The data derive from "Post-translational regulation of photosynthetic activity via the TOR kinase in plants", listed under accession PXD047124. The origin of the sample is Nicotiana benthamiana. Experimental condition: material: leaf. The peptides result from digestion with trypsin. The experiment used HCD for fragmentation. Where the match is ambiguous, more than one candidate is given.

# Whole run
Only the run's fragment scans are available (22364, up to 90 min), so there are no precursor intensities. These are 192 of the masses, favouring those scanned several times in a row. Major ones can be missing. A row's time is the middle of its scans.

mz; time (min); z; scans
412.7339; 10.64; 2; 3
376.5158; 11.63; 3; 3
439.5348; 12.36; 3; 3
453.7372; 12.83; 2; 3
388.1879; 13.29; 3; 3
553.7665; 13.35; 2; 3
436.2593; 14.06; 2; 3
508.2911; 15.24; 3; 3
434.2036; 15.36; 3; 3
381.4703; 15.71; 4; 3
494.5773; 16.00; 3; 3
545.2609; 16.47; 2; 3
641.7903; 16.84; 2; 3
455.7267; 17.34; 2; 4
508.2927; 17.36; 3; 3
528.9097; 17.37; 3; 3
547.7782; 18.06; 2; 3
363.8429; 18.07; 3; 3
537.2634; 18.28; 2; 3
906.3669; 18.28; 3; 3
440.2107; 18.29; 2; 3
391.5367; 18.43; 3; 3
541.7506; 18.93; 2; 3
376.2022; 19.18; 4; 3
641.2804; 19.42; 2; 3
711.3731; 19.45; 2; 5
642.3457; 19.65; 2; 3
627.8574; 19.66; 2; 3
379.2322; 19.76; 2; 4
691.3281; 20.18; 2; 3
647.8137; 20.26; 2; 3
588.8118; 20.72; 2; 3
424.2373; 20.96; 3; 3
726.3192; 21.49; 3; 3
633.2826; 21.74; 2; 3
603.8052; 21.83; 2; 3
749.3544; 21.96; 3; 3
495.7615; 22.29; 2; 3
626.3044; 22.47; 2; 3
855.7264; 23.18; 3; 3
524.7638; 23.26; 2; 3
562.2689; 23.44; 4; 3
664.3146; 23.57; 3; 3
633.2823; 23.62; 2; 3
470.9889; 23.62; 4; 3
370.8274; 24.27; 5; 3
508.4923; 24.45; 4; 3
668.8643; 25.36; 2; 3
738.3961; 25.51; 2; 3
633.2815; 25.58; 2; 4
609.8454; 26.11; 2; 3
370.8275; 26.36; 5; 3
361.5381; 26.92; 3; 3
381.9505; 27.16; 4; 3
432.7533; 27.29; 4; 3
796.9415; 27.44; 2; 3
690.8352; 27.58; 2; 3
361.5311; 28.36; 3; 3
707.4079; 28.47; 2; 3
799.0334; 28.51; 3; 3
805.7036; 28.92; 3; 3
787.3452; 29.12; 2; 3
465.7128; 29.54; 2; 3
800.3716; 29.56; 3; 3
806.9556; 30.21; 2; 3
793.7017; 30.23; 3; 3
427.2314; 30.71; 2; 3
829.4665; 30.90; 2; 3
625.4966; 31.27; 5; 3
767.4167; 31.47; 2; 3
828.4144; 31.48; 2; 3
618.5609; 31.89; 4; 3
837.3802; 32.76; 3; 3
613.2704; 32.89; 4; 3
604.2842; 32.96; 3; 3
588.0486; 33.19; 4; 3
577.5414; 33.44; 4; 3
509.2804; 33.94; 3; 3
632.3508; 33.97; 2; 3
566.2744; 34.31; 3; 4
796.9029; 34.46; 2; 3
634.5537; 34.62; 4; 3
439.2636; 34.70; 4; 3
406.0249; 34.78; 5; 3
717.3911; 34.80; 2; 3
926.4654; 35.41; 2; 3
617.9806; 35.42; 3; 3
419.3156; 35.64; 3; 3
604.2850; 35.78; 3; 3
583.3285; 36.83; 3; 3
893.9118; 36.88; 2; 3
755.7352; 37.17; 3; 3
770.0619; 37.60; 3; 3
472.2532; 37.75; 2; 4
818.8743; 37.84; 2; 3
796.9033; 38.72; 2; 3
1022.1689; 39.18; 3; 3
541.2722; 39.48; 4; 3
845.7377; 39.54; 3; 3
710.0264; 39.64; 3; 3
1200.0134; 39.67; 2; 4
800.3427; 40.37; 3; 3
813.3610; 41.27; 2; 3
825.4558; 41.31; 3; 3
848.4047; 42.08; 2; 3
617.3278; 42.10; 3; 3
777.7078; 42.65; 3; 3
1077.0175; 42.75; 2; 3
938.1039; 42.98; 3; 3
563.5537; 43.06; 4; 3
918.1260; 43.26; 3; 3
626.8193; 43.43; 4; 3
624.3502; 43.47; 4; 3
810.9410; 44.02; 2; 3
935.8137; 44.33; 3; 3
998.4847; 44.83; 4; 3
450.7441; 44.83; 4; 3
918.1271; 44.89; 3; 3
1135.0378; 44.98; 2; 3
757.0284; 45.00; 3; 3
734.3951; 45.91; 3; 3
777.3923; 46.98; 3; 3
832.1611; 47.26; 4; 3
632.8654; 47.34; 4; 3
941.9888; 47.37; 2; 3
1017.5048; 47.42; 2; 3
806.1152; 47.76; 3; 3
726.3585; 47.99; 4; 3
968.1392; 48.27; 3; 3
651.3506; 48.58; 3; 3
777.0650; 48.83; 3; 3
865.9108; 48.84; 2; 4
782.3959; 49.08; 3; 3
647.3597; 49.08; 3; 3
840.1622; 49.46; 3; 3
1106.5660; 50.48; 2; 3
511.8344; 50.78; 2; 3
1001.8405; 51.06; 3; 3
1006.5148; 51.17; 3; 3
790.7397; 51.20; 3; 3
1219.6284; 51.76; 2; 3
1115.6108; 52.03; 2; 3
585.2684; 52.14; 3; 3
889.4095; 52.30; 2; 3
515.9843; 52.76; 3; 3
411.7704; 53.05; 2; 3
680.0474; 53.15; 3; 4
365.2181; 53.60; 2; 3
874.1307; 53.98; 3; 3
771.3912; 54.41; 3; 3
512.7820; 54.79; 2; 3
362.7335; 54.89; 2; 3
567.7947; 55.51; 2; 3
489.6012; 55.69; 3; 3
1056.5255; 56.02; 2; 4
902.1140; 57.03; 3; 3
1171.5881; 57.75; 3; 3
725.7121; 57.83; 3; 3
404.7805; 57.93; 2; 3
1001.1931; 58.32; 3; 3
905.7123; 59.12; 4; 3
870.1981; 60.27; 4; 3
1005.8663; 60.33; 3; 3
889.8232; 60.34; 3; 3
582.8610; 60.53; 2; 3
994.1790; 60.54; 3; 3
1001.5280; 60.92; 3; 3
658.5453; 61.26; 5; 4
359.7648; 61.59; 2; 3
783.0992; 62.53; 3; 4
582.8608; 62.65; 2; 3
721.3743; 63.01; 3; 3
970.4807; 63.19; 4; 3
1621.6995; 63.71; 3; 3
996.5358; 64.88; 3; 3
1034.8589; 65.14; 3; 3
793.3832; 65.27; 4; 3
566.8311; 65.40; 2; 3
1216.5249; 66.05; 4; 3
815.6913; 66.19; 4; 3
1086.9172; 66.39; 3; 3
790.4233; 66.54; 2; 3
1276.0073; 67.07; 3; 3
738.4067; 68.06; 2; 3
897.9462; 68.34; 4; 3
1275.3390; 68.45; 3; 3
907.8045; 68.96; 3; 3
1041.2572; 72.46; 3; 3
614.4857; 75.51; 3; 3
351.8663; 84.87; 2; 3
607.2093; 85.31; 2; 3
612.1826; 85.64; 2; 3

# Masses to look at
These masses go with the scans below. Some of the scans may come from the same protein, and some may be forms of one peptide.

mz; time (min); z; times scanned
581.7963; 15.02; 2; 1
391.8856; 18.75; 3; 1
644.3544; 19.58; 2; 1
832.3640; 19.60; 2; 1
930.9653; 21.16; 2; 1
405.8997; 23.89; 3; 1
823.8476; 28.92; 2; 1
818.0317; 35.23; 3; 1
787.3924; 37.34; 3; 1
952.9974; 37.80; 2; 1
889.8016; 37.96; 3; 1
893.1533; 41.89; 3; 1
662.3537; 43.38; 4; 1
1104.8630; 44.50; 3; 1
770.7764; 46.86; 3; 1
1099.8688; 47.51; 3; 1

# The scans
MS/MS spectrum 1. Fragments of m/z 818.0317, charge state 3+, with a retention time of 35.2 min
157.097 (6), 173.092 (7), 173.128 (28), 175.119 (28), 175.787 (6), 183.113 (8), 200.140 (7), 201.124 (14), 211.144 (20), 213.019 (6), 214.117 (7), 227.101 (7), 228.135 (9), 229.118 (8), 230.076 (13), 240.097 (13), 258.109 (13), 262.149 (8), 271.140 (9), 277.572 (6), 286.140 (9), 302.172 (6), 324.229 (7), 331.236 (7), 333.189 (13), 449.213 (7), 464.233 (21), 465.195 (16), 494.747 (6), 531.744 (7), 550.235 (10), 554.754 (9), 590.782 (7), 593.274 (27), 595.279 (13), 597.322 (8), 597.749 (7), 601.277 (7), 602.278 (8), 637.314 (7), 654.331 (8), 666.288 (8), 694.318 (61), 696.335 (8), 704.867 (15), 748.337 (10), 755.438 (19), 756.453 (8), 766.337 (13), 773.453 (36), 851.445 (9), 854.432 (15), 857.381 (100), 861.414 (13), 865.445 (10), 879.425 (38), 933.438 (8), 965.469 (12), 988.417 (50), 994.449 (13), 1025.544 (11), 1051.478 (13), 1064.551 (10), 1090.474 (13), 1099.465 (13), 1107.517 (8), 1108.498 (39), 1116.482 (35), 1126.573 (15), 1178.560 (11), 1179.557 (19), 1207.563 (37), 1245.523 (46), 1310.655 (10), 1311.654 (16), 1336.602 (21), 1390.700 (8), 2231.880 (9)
Proposed sequence: no confident match

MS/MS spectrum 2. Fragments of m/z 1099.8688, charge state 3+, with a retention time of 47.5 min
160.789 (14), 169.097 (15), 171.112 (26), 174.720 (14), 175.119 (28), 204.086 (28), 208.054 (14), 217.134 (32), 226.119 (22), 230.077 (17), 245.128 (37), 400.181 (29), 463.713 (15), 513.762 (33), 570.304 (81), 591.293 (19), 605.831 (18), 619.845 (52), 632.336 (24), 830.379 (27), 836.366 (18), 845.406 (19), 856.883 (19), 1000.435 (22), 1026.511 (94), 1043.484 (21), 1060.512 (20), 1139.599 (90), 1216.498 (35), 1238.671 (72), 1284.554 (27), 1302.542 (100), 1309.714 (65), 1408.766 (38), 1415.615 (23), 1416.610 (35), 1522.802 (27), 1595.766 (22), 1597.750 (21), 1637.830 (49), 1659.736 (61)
Proposed sequence: VALQRDDVELVAVNDPFISTDYMTYM(ox)FK via the M+1 peak
Est. probability: 60%
Not ruled out: VALQRDDVELVAVNDPFISTDYM(ox)TYMFK via the M+1 peak, probability 30%
Assigned peaks for the first candidate: b2 (171.112); internal PF-CO (217.134); internal ND (230.077); internal PF (245.128); internal AVND (400.181); b9++ (513.762); b10++ (570.304); b11++ (619.845); y13++ (830.379); y6 (836.366); b9 (1026.511); b10 (1139.599); b11 (1238.671); y10 (1302.542); b12 (1309.714); b13 (1408.766); y11 (1415.615); y11 M+1 (1416.610); b14 (1522.802); b15 (1637.830); y13 (1659.736)

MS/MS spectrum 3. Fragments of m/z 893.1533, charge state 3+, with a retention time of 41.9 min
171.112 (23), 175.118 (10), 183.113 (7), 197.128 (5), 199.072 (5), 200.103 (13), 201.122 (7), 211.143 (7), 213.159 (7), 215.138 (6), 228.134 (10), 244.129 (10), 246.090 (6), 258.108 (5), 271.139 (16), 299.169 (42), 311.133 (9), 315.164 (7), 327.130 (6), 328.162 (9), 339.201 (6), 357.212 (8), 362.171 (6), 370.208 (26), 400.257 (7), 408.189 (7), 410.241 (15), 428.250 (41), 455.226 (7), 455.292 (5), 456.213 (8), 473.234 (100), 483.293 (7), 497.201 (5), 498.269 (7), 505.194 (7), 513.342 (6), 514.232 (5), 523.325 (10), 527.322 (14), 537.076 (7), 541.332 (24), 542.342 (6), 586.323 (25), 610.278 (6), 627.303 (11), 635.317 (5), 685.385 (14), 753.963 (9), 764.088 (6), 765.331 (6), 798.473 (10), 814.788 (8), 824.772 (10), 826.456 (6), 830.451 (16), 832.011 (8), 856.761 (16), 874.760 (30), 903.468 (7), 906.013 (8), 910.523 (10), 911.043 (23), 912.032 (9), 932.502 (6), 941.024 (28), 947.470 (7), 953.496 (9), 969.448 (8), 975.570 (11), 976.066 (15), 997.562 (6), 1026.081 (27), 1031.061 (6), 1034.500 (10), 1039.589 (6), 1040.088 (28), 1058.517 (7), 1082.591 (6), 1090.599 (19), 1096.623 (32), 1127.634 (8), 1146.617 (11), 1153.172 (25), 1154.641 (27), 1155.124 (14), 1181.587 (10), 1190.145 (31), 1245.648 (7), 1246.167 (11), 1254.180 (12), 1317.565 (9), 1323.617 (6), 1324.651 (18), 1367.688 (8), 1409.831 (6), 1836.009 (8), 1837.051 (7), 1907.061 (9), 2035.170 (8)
Proposed sequence: AVQAQEGIAALRENVDTLIVIPNDK
Est. probability: 99%
Assigned peaks: b2 (171.112); y2-H2O (244.129); b3 (299.169); internal PND (327.130); internal QAQ (328.162); b4 (370.208); y4-H2O (455.226); y4-NH3 (456.213); y4 (473.234); b5 (498.269); y5 (586.323); b6-NH3 (610.278); b6 (627.303); y6 (685.385); y7 (798.473); y17-NH3++ (932.502); y17++ (941.024); y18++ (997.562); y19++ (1026.081); y20++ (1090.599); y10 (1127.634); y21++ (1154.641); y22++ (1190.145); y23-NH3++ (1245.648); y23++ (1254.180)

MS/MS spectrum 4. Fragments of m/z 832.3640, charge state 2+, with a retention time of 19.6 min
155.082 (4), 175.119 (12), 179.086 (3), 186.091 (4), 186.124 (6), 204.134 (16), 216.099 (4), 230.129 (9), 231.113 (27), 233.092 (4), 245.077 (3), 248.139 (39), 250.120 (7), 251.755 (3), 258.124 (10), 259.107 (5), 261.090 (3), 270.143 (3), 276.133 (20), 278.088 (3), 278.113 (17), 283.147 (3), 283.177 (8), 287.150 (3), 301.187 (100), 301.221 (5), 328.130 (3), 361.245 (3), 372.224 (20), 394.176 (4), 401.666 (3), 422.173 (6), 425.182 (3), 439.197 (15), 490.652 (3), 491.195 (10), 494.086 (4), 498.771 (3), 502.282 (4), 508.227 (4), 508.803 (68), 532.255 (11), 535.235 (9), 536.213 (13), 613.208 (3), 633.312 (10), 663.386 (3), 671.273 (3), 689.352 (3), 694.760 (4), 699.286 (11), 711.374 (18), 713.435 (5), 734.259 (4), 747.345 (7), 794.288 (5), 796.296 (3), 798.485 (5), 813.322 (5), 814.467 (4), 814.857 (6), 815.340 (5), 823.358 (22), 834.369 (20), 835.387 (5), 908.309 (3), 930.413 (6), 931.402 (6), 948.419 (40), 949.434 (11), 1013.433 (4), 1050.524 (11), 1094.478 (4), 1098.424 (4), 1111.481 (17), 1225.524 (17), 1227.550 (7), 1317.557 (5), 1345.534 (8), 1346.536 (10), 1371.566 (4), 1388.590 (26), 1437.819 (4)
Proposed sequence: QFYNYNSNTC(cam)APGK
Est. probability: 99%
Assigned peaks: internal PG (155.082); y2-H2O (186.124); y2 (204.134); internal NT (216.099); a2 (248.139); internal YN-CO (250.120); b2-H2O (258.124); b2-NH3 (259.107); b2 (276.133); internal YN (278.113); y3-H2O (283.177); y3 (301.187); y4 (372.224); b3-NH3 (422.173); internal FYN (425.182); b3 (439.197); y5 (532.255); b4-NH3 (536.213); y7 (747.345); b6-NH3 (813.322); precursor-H2O++ (823.358); y8 (834.369); y9-H2O (930.413); y9 (948.419); y10 (1111.481); y11 (1225.524); b11-H2O (1345.534); b11-H2O M+1 (1346.536); y12-NH3 (1371.566); y12 (1388.590)

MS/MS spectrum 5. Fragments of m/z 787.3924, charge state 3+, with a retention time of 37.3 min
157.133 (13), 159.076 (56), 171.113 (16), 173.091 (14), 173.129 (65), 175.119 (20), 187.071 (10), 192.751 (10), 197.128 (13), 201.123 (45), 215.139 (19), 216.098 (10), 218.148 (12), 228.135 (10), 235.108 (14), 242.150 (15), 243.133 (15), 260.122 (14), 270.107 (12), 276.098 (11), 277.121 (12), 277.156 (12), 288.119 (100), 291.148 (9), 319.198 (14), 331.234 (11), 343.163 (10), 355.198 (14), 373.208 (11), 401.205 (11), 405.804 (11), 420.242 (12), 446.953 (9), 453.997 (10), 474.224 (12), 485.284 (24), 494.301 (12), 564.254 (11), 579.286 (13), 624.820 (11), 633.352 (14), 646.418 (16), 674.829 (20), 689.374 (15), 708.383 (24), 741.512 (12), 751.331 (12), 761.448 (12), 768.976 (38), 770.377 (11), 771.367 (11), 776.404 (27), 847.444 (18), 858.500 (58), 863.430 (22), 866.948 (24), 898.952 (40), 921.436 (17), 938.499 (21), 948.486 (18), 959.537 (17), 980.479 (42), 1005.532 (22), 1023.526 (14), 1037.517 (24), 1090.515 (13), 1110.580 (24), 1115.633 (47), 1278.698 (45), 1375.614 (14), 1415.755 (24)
Proposed sequence: ATDVVFSPTSN(deam)YLATASADKTAK via the M+1 peak
Est. probability: 25%
Not ruled out: ATDVVFSPTSNYLATASADKTAK via the M+2 peak, probability 25%
Assigned peaks for the first candidate: b2 (173.091); y2-NH3 (201.123); y2 (218.148); a3 (260.122); b3-H2O (270.107); b3 (288.119); y3 (319.198); y6 (633.352)

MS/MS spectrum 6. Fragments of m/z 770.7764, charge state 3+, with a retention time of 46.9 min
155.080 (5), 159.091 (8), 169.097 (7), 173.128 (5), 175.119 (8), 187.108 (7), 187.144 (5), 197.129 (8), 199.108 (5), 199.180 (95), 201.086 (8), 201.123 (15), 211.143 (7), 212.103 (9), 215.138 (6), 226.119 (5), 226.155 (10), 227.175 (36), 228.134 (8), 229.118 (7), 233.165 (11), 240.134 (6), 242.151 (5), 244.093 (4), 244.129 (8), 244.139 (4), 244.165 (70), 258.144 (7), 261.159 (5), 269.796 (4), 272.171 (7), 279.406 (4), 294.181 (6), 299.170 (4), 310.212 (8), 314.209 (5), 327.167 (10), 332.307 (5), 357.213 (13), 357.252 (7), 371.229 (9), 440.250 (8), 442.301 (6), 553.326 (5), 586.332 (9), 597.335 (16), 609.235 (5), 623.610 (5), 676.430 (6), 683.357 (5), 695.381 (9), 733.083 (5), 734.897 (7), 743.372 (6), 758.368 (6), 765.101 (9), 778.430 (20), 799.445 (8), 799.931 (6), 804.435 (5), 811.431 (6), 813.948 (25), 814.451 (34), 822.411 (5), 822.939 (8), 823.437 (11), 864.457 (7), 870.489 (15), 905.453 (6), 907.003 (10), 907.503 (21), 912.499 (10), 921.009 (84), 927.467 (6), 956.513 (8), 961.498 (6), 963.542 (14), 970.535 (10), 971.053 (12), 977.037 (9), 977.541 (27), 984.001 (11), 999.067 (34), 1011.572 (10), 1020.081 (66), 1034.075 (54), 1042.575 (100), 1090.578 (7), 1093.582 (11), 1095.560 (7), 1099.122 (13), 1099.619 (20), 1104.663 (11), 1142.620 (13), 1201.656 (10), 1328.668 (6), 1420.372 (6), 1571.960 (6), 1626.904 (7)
Proposed sequence: LLSIERSPPIDEVIKAGVVPR + a sodium ion in place of a proton (+21.982 Da) (site open)
Est. probability: 40%
Assigned peaks: internal LS-CO (173.128); y1 (175.119); internal VP (197.129); a2 (199.180); internal LS (201.123); internal PI (211.143); b2 (227.175); internal AGV (228.134); internal ID (229.118); internal RS (244.139); y2 (272.171); b3 (314.209); y20+++ (733.083); precursor-NH3+++ (765.101); b17-NH3++ (912.499); b17++ (921.009); b18++ (970.535); y18++ (999.067); b19-NH3++ (1011.572); b19++ (1020.081); y19-NH3++ (1034.075); y19++ (1042.575); y20++ (1099.122); y20++ M+1 (1099.619)

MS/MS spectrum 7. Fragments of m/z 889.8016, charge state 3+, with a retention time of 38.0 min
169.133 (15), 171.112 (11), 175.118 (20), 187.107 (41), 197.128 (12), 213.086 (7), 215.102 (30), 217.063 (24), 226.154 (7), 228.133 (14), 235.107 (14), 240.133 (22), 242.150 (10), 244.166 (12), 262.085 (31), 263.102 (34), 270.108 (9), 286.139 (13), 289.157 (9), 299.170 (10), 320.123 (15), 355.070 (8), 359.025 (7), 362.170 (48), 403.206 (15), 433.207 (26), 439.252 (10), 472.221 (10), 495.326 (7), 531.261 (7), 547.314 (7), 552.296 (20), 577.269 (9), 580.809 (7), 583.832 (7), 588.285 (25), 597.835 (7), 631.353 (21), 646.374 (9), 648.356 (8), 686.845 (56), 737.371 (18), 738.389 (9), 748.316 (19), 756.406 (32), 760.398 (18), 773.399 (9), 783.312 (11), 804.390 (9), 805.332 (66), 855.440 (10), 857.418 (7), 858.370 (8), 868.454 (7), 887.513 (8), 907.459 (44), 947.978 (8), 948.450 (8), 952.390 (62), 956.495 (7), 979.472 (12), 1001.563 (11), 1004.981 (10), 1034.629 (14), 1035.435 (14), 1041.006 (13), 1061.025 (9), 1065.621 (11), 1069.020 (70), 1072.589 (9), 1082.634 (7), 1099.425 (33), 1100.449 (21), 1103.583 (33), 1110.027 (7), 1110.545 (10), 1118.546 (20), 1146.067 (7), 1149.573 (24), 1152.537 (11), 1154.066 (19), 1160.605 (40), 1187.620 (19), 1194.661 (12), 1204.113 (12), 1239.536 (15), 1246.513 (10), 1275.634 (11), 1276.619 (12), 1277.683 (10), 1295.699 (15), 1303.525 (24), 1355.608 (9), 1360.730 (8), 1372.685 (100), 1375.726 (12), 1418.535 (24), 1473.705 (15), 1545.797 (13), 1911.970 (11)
Proposed sequence: M(ox)NPIGKVPVLETPDGPVFESNAIAR
Est. probability: 99%
Assigned peaks: y1 (175.118); b2 (262.085); internal PDG (270.108); internal NAI (299.170); internal PVLE (439.252); b4 (472.221); internal PIGKV (495.326); y10++ (552.296); y11++ (580.809); b11++ (597.835); y6 (631.353); b12++ (648.356); y13++ (686.845); y14++ (737.371); b7-H2O (738.389); b7 (756.406); y7 (760.398); y8 (907.459); y18-NH3++ (947.978); y18++ (956.495); b10 (1065.621); y10 (1103.583); b21-H2O++ (1110.545); b22-H2O++ (1146.067); y11 (1160.605); b11 (1194.661); y12 (1275.634); b12-H2O (1277.683); b12 (1295.699); y13 (1372.685); b13-NH3 (1375.726); y18 (1911.970)

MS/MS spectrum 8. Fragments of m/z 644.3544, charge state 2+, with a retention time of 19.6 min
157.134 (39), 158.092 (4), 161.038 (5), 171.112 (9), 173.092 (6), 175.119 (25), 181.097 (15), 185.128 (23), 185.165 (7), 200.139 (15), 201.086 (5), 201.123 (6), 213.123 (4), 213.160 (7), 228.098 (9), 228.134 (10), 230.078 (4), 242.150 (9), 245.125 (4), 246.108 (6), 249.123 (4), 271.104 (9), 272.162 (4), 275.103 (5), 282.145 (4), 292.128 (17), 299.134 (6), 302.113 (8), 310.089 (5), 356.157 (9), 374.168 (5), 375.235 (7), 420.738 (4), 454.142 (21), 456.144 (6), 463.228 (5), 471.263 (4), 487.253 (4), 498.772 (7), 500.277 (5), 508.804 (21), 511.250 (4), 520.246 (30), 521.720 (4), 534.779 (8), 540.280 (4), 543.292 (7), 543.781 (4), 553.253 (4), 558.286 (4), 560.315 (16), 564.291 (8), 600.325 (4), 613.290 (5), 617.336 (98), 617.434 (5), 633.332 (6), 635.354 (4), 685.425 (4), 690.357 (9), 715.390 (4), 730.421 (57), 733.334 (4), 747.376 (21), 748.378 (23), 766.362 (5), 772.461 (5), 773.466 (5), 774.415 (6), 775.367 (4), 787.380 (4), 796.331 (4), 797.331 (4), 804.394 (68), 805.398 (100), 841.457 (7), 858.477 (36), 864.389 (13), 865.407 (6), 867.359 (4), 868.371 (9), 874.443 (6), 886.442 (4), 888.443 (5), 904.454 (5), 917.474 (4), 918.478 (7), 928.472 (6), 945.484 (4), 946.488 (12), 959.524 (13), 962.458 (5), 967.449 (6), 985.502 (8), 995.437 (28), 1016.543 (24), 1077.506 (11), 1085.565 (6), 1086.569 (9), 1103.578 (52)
Proposed sequence: ALSGTQLGGQSIR
Est. probability: 99%
Assigned peaks: a2 (157.134); y1-NH3 (158.092); y1 (175.119); b2 (185.128); internal SGT-H2O (228.098); internal LGG (228.134); internal SGT (246.108); b3 (272.162); internal SGTQ (374.168); y3 (375.235); y8-H2O++ (420.738); y9-H2O++ (471.263); b6-H2O (540.280); y5-NH3 (543.292); y11-NH3++ (543.781); b6 (558.286); y5 (560.315); y12-NH3++ (600.325); y6 (617.336); precursor-H2O++ (635.354); y7 (730.421); y8-NH3 (841.457); y8 (858.477); y9 (959.524); y10 (1016.543); y11-H2O (1085.565); y11 (1103.578)

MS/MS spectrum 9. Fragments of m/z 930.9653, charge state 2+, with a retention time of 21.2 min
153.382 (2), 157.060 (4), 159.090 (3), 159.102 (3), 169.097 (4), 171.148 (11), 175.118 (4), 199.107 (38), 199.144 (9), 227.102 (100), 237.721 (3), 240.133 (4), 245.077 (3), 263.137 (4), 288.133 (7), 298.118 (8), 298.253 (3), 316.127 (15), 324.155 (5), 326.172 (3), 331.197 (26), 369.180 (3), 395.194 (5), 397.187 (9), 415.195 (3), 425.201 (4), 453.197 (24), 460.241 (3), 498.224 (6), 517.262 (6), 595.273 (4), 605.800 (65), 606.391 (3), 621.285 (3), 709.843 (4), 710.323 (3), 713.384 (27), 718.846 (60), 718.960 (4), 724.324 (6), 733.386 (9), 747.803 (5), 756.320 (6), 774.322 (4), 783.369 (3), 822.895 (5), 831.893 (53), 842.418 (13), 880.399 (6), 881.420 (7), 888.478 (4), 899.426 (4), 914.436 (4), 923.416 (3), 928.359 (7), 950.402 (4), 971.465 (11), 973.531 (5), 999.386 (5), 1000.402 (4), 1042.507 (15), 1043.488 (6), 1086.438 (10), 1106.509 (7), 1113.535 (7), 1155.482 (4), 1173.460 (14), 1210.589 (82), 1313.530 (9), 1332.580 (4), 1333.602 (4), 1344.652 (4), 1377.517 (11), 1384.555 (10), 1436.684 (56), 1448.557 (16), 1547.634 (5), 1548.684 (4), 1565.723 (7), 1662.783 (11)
Proposed sequence: VVPEPEPAAEEPVGEPSK
Est. probability: 99%
Assigned peaks: internal PA (169.097); a2 (171.148); internal PE-CO (199.107); b2 (199.144); internal PE (227.102); internal PAA (240.133); internal PEP (324.155); internal VPE (326.172); y3 (331.197); internal PEPA (395.194); internal PEPE (453.197); y4 (460.241); y5 (517.262); internal PEPAAE (595.273); y12++ (605.800); internal PEPEPA (621.285); y14-H2O++ (709.843); y14-NH3++ (710.323); y7 (713.384); y14++ (718.846); y15++ (783.369); y16-H2O++ (822.895); y16++ (831.893); y8 (842.418); y17++ (881.420); y9 (971.465); y10 (1042.507); y11 (1113.535); y12 (1210.589); b13 (1344.652); y14 (1436.684); y15-NH3 (1548.684); y15 (1565.723); y16 (1662.783)

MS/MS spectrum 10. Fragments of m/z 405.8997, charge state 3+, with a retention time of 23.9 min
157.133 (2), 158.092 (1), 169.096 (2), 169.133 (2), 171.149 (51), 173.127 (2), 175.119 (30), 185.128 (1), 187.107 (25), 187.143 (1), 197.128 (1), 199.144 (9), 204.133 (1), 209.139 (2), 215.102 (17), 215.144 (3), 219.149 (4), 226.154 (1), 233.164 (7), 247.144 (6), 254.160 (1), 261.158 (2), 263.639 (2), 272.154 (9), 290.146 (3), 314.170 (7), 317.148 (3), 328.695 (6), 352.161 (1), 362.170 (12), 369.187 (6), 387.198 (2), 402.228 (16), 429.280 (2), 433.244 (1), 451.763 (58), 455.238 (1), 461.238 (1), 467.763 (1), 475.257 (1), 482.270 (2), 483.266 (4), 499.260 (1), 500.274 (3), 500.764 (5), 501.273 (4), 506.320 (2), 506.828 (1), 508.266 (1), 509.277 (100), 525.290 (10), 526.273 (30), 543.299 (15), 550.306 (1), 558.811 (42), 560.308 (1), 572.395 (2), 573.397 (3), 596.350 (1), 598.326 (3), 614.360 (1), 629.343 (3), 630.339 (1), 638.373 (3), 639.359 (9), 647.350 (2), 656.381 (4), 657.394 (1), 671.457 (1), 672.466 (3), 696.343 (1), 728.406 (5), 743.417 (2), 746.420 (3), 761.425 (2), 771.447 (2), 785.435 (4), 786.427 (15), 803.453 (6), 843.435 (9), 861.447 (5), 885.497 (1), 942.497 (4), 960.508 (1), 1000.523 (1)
Proposed sequence: VVDVFIPRDR
Est. probability: 99%
Assigned peaks: y1-NH3 (158.092); a2 (171.149); y1 (175.119); internal VD-CO (187.107); b2 (199.144); internal VD (215.102); internal VF-CO (219.149); internal FI-CO (233.164); internal VF (247.144); internal PR (254.160); internal FI (261.158); y4-NH3++ (263.639); y4++ (272.154); y2 (290.146); b3 (314.170); y5++ (328.695); internal DVF (362.170); internal PRD (369.187); y6++ (402.228); y7++ (451.763); internal VDVF (461.238); internal DVFI (475.257); internal IPRD (482.270); y8-H2O++ (500.274); y8-NH3++ (500.764); y8++ (509.277); y4-H2O (525.290); y4-NH3 (526.273); y4 (543.299); y9++ (558.811); b5 (560.308); y5-H2O (638.373); y5-NH3 (639.359); y5 (656.381); y6-H2O (785.435); y6-NH3 (786.427); y6 (803.453); y7-NH3 (885.497); y8-NH3 (1000.523)

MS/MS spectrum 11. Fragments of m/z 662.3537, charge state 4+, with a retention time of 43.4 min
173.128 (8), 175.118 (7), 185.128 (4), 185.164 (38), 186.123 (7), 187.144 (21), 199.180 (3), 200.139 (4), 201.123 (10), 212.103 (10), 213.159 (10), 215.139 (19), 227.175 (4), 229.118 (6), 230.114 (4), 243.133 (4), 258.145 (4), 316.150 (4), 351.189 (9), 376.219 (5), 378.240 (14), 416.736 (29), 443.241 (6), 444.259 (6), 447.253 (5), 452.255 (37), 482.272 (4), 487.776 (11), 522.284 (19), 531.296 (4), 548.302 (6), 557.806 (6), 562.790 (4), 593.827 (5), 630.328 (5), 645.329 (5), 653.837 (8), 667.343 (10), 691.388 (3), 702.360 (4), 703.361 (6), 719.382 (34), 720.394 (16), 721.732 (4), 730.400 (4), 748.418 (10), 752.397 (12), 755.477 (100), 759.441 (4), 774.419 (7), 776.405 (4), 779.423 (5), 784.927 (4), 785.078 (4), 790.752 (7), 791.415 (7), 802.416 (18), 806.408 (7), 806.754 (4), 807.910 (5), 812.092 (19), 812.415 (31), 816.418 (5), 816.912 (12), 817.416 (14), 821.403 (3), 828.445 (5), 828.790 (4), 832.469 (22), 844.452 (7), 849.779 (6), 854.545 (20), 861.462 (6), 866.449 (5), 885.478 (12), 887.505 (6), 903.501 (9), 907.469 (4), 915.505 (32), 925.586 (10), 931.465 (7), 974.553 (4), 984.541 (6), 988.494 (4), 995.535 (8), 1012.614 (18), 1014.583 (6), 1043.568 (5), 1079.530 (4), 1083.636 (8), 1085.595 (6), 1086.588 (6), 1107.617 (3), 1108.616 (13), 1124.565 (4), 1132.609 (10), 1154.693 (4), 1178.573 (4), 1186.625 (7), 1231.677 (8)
Proposed sequence: VINDRFGIVEGLM(ox)TTVHSLTATQK
Est. probability: 50%
Not ruled out: VINDRFGIVEGLM(ox)TTVHSITATQK, probability 50%
Assigned peaks for the first candidate: a2 (185.164); b2 (213.159); y2-NH3 (258.145); y3 (376.219); y8++ (443.241); y4 (447.253); y5 (548.302); y11++ (593.827); y12++ (667.343); y14-CH4SO++ (720.394); y7-H2O (730.400); y7 (748.418); y14++ (752.397); b22+++ (791.415); b7 (802.416); y15-H2O++ (807.910); y22+++ (812.092); y15++ (816.912); y15++ M+1 (817.416); y23+++ (849.779); y16++ (866.449); y8 (885.478); a8 (887.505); b8 (915.505); y9 (984.541); b9 (1014.583); y10 (1085.595); y11 (1186.625)

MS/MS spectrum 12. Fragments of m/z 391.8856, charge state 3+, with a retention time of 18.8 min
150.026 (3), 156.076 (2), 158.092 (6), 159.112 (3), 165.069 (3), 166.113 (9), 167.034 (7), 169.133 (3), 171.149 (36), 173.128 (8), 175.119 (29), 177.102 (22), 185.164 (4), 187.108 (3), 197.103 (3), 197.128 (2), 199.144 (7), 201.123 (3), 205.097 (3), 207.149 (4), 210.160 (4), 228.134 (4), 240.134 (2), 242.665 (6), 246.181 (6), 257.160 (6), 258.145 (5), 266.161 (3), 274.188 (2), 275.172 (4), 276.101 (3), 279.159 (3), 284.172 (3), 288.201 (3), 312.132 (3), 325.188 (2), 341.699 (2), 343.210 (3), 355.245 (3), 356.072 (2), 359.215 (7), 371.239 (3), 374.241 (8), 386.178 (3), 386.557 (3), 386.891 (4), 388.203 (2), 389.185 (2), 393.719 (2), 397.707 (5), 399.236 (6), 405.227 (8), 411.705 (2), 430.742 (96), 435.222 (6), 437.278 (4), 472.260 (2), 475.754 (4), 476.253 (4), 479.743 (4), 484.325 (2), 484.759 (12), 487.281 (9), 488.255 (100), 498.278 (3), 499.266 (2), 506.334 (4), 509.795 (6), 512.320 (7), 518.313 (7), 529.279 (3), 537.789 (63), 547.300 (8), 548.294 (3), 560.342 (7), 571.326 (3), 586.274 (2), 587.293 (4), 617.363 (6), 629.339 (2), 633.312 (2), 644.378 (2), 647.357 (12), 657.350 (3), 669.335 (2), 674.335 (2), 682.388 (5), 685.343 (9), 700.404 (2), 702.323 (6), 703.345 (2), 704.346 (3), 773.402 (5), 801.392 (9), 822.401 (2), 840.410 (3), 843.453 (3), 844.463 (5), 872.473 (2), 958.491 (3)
Proposed sequence: VVDGREIMVR
Est. probability: 99%
Assigned peaks: y1-NH3 (158.092); a2 (171.149); y1 (175.119); b2 (199.144); y2-NH3 (257.160); y2 (274.188); y3-NH3 (388.203); y6-NH3++ (393.719); internal REI (399.236); y3 (405.227); y7++ (430.742); y8-NH3++ (479.743); y8++ (488.255); y4 (518.313); y9-NH3++ (529.279); y9++ (537.789); y5-H2O (629.339); y5 (647.357); y7-NH3 (843.453)

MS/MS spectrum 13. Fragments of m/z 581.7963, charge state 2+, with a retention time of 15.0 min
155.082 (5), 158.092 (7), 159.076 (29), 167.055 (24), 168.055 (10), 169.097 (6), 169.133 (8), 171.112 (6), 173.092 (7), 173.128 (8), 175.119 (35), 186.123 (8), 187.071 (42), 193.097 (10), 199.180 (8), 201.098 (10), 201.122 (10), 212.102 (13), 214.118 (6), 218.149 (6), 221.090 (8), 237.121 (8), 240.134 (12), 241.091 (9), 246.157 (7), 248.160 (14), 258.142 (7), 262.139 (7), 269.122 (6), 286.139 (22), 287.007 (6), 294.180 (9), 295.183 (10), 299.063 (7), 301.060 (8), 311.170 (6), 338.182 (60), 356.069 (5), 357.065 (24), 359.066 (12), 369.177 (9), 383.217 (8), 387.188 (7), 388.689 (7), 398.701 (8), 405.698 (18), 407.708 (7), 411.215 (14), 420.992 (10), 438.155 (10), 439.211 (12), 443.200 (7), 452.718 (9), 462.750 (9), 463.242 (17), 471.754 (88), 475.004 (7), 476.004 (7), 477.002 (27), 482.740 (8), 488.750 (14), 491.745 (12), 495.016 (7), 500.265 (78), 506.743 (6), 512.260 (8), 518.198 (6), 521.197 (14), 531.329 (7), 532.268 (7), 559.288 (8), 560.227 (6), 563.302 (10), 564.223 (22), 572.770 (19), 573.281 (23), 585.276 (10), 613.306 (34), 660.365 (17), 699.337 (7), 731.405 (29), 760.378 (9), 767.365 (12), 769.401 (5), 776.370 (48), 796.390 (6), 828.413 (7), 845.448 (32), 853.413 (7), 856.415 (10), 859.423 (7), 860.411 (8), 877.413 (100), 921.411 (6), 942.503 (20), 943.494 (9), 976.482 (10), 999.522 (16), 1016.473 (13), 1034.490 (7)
Proposed sequence: YGPNAERIDK
Est. probability: 99%
Assigned peaks: a2 (193.097); b2 (221.090); y2 (262.139); internal GPN (269.122); y8-H2O++ (462.750); y8-NH3++ (463.242); y8++ (471.754); y9-NH3++ (491.745); y9++ (500.265); y4 (531.329); precursor-NH3++ (573.281); y5 (660.365); y6 (731.405); y7-NH3 (828.413); y7 (845.448); y8 (942.503); y9 (999.522); b9 (1016.473)

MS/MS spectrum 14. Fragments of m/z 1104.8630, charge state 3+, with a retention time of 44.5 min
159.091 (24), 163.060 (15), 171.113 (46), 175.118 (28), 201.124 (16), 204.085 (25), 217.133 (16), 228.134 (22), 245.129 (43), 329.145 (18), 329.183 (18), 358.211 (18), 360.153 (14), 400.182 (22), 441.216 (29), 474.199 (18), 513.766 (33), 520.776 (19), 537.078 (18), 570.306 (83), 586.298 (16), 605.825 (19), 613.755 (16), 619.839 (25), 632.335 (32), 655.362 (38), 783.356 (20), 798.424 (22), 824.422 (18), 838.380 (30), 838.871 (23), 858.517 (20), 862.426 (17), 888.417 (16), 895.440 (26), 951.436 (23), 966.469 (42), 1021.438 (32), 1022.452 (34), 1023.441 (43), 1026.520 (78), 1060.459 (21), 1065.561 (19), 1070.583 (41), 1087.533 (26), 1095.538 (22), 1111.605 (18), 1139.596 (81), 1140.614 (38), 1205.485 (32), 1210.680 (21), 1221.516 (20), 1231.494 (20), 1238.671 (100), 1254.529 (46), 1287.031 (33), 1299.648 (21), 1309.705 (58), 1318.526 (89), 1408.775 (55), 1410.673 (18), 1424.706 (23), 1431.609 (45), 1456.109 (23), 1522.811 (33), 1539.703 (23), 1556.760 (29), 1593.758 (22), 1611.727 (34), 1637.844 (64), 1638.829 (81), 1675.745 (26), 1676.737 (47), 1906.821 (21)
Proposed sequence: VALQRDDVELVAVNDPFISTDYM(ox)TYM(ox)FK
Est. probability: 90%
Assigned peaks: b2 (171.113); internal IS (201.124); internal PF-CO (217.133); internal PF (245.129); internal VND (329.145); internal PFI (358.211); internal DPF (360.153); internal AVND (400.182); y3 (441.216); internal NDPF (474.199); b9++ (513.766); b10++ (570.306); b11++ (619.839); b12++ (655.362); y13++ (838.380); b9 (1026.520); a10 (1111.605); b10 (1139.596); a11 (1210.680); y9 (1231.494); b11 (1238.671); y10-CH4SO (1254.529); b12 (1309.705); y10 (1318.526); b13 (1408.775); y11 (1431.609); b14 (1522.811); y13-CH4SO (1611.727); b15 (1637.844); y13 (1675.745); y13 M+1 (1676.737)

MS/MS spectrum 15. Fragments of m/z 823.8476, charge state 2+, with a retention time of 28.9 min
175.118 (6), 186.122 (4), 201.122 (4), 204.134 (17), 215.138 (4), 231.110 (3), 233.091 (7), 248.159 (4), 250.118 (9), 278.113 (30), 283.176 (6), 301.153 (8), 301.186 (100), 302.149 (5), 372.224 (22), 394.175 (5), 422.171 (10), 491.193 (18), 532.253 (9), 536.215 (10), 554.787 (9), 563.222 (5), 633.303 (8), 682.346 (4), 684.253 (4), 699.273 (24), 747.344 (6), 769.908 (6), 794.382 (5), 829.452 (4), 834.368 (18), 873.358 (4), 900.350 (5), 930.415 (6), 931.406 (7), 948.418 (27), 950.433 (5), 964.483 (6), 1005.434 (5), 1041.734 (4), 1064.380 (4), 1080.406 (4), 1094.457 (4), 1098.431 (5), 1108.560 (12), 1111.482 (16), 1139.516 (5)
Against scan 4, this peptide measures about 17.03 Da lighter. The peaks in common include that scan's y2, y3, y4, y5, y7, y8, y9 and y10. Shifted by that mass: scan 4's b3 to 422.171.
Proposed sequence: (pyro)-QFYNYNSNTC(cam)APGK
Est. probability: 99%
Assigned peaks: y2-H2O (186.122); y2 (204.134); a2 (231.110); internal YN-CO (250.118); internal YN (278.113); y3-H2O (283.176); y3 (301.186); y4 (372.224); a3 (394.175); b3 (422.171); y5 (532.253); b4 (536.215); y6 (633.303); b5 (699.273); y7 (747.344); y8 (834.368); b7 (900.350); y9-H2O (930.415); y9 (948.418); y10-NH3 (1094.457); y10 (1111.482)

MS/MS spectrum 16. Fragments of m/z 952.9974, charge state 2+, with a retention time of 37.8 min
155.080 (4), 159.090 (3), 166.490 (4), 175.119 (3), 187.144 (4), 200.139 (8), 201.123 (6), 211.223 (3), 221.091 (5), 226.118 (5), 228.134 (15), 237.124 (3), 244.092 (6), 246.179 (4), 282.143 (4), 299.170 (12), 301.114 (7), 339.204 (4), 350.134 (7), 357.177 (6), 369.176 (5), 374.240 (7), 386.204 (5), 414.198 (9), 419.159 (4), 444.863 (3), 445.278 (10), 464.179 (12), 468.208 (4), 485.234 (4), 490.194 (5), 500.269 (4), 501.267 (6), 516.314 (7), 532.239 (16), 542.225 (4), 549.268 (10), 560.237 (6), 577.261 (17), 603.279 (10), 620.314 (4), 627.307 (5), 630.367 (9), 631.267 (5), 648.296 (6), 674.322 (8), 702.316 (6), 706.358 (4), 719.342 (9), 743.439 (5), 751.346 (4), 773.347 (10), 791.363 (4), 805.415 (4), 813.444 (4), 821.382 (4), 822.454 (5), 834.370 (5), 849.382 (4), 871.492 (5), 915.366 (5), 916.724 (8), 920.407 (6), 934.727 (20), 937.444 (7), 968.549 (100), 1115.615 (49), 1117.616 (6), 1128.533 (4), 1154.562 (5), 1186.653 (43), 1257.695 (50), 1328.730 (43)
Proposed sequence: YGENLAAAFPQLNAAGAVK
Est. probability: 99%
Assigned peaks: internal NL-CO (200.139); b2 (221.091); internal PQ (226.118); internal NL (228.134); internal EN (244.092); y2 (246.179); internal NLA (299.170); internal GEN (301.114); internal PQL (339.204); b3 (350.134); internal ENL (357.177); y4 (374.240); internal GENL (414.198); y5 (445.278); b4 (464.179); y6 (516.314); a5 (549.268); b5-NH3 (560.237); b5 (577.261); b6-NH3 (631.267); b6 (648.296); b7-NH3 (702.316); b7 (719.342); y8 (743.439); b8-NH3 (773.347); y9 (871.492); b9-NH3 (920.407); b9 (937.444); y10 (968.549); y11 (1115.615); y12 (1186.653); y13 (1257.695); y14 (1328.730)

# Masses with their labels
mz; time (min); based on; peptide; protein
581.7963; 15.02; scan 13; YGPNAERIDK; Serine/arginine-rich splicing factor SC35-like (A0A1U7VHT6)
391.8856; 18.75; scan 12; VVDGREIMVR; Serine/arginine-rich splicing factor SC35-like (A0A1U7VHT6)
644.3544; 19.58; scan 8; ALSGTQLGGQSIR; Polyadenylate-binding protein RBP45-like isoform X1 (A0A1U7WP20)
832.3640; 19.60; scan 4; QFYNYNSNTC(cam)APGK; Cysteine-rich venom protein (A0A9Y1LRP6)
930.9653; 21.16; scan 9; VVPEPEPAAEEPVGEPSK; Nuclear transport factor 2 (A0AC58TT18)
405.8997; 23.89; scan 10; VVDVFIPRDR; Serine/arginine-rich splicing factor SC35-like (A0A1U7VHT6)
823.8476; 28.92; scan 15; (pyro)-QFYNYNSNTC(cam)APGK; Cysteine-rich venom protein (A0A9Y1LRP6)
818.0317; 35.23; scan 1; unassigned; -
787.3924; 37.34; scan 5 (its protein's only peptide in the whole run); ATDVVFSPTSN(deam)YLATASADKTAK via the M+1 peak (only a guess); U4/U6 small nuclear ribonucleoprotein PRP4-like protein (A0A1U7XEB7), if the peptide is right (rests on one peptide)
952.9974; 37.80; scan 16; YGENLAAAFPQLNAAGAVK; Cysteine-rich venom protein (A0A9Y1LRP6)
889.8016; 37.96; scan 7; M(ox)NPIGKVPVLETPDGPVFESNAIAR; LOW QUALITY PROTEIN: elongation factor 1-gamma 2-like (A0A1S3XNA5)
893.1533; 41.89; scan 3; AVQAQEGIAALRENVDTLIVIPNDK; Cell division protein FtsZ homolog 2-1, chloroplastic-like (A0A1U7W6Y1)
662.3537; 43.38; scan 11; VINDRFGIVEGLM(ox)TTVHSLTATQK (I or L uncertain); GAPC
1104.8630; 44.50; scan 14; VALQRDDVELVAVNDPFISTDYM(ox)TYM(ox)FK; GAPC
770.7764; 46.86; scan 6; LLSIERSPPIDEVIKAGVVPR, carrying a sodium ion in place of a proton (+21.982 Da) at an undetermined site (only a guess); a variant or close relative of Importin subunit alpha (A1YUL9), if the peptide is right
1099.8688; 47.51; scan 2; VALQRDDVELVAVNDPFISTDYMTYM(ox)FK via the M+1 peak (site uncertain); GAPC

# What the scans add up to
- Scans 2, 11 and 14: 2 peptides of Glyceraldehyde-3-phosphate dehydrogenase, cytosolic (GAPC, P09094, Nicotiana tabacum). These scans cover residues 10-37 and 154-177 of its 326 residues.
- Scans 4, 15 and 16: 2 peptides of Cysteine-rich venom protein (A0A9Y1LRP6, Nicotiana benthamiana). These scans cover residues 76-94 and 101-114 of its 179 residues.
- Scans 10, 12 and 13: 3 peptides of Serine/arginine-rich splicing factor SC35-like (LOC104213588, A0A1U7VHT6, Nicotiana sylvestris). These scans cover residues 42-51, 81-90 and 94-103 of its 254 residues.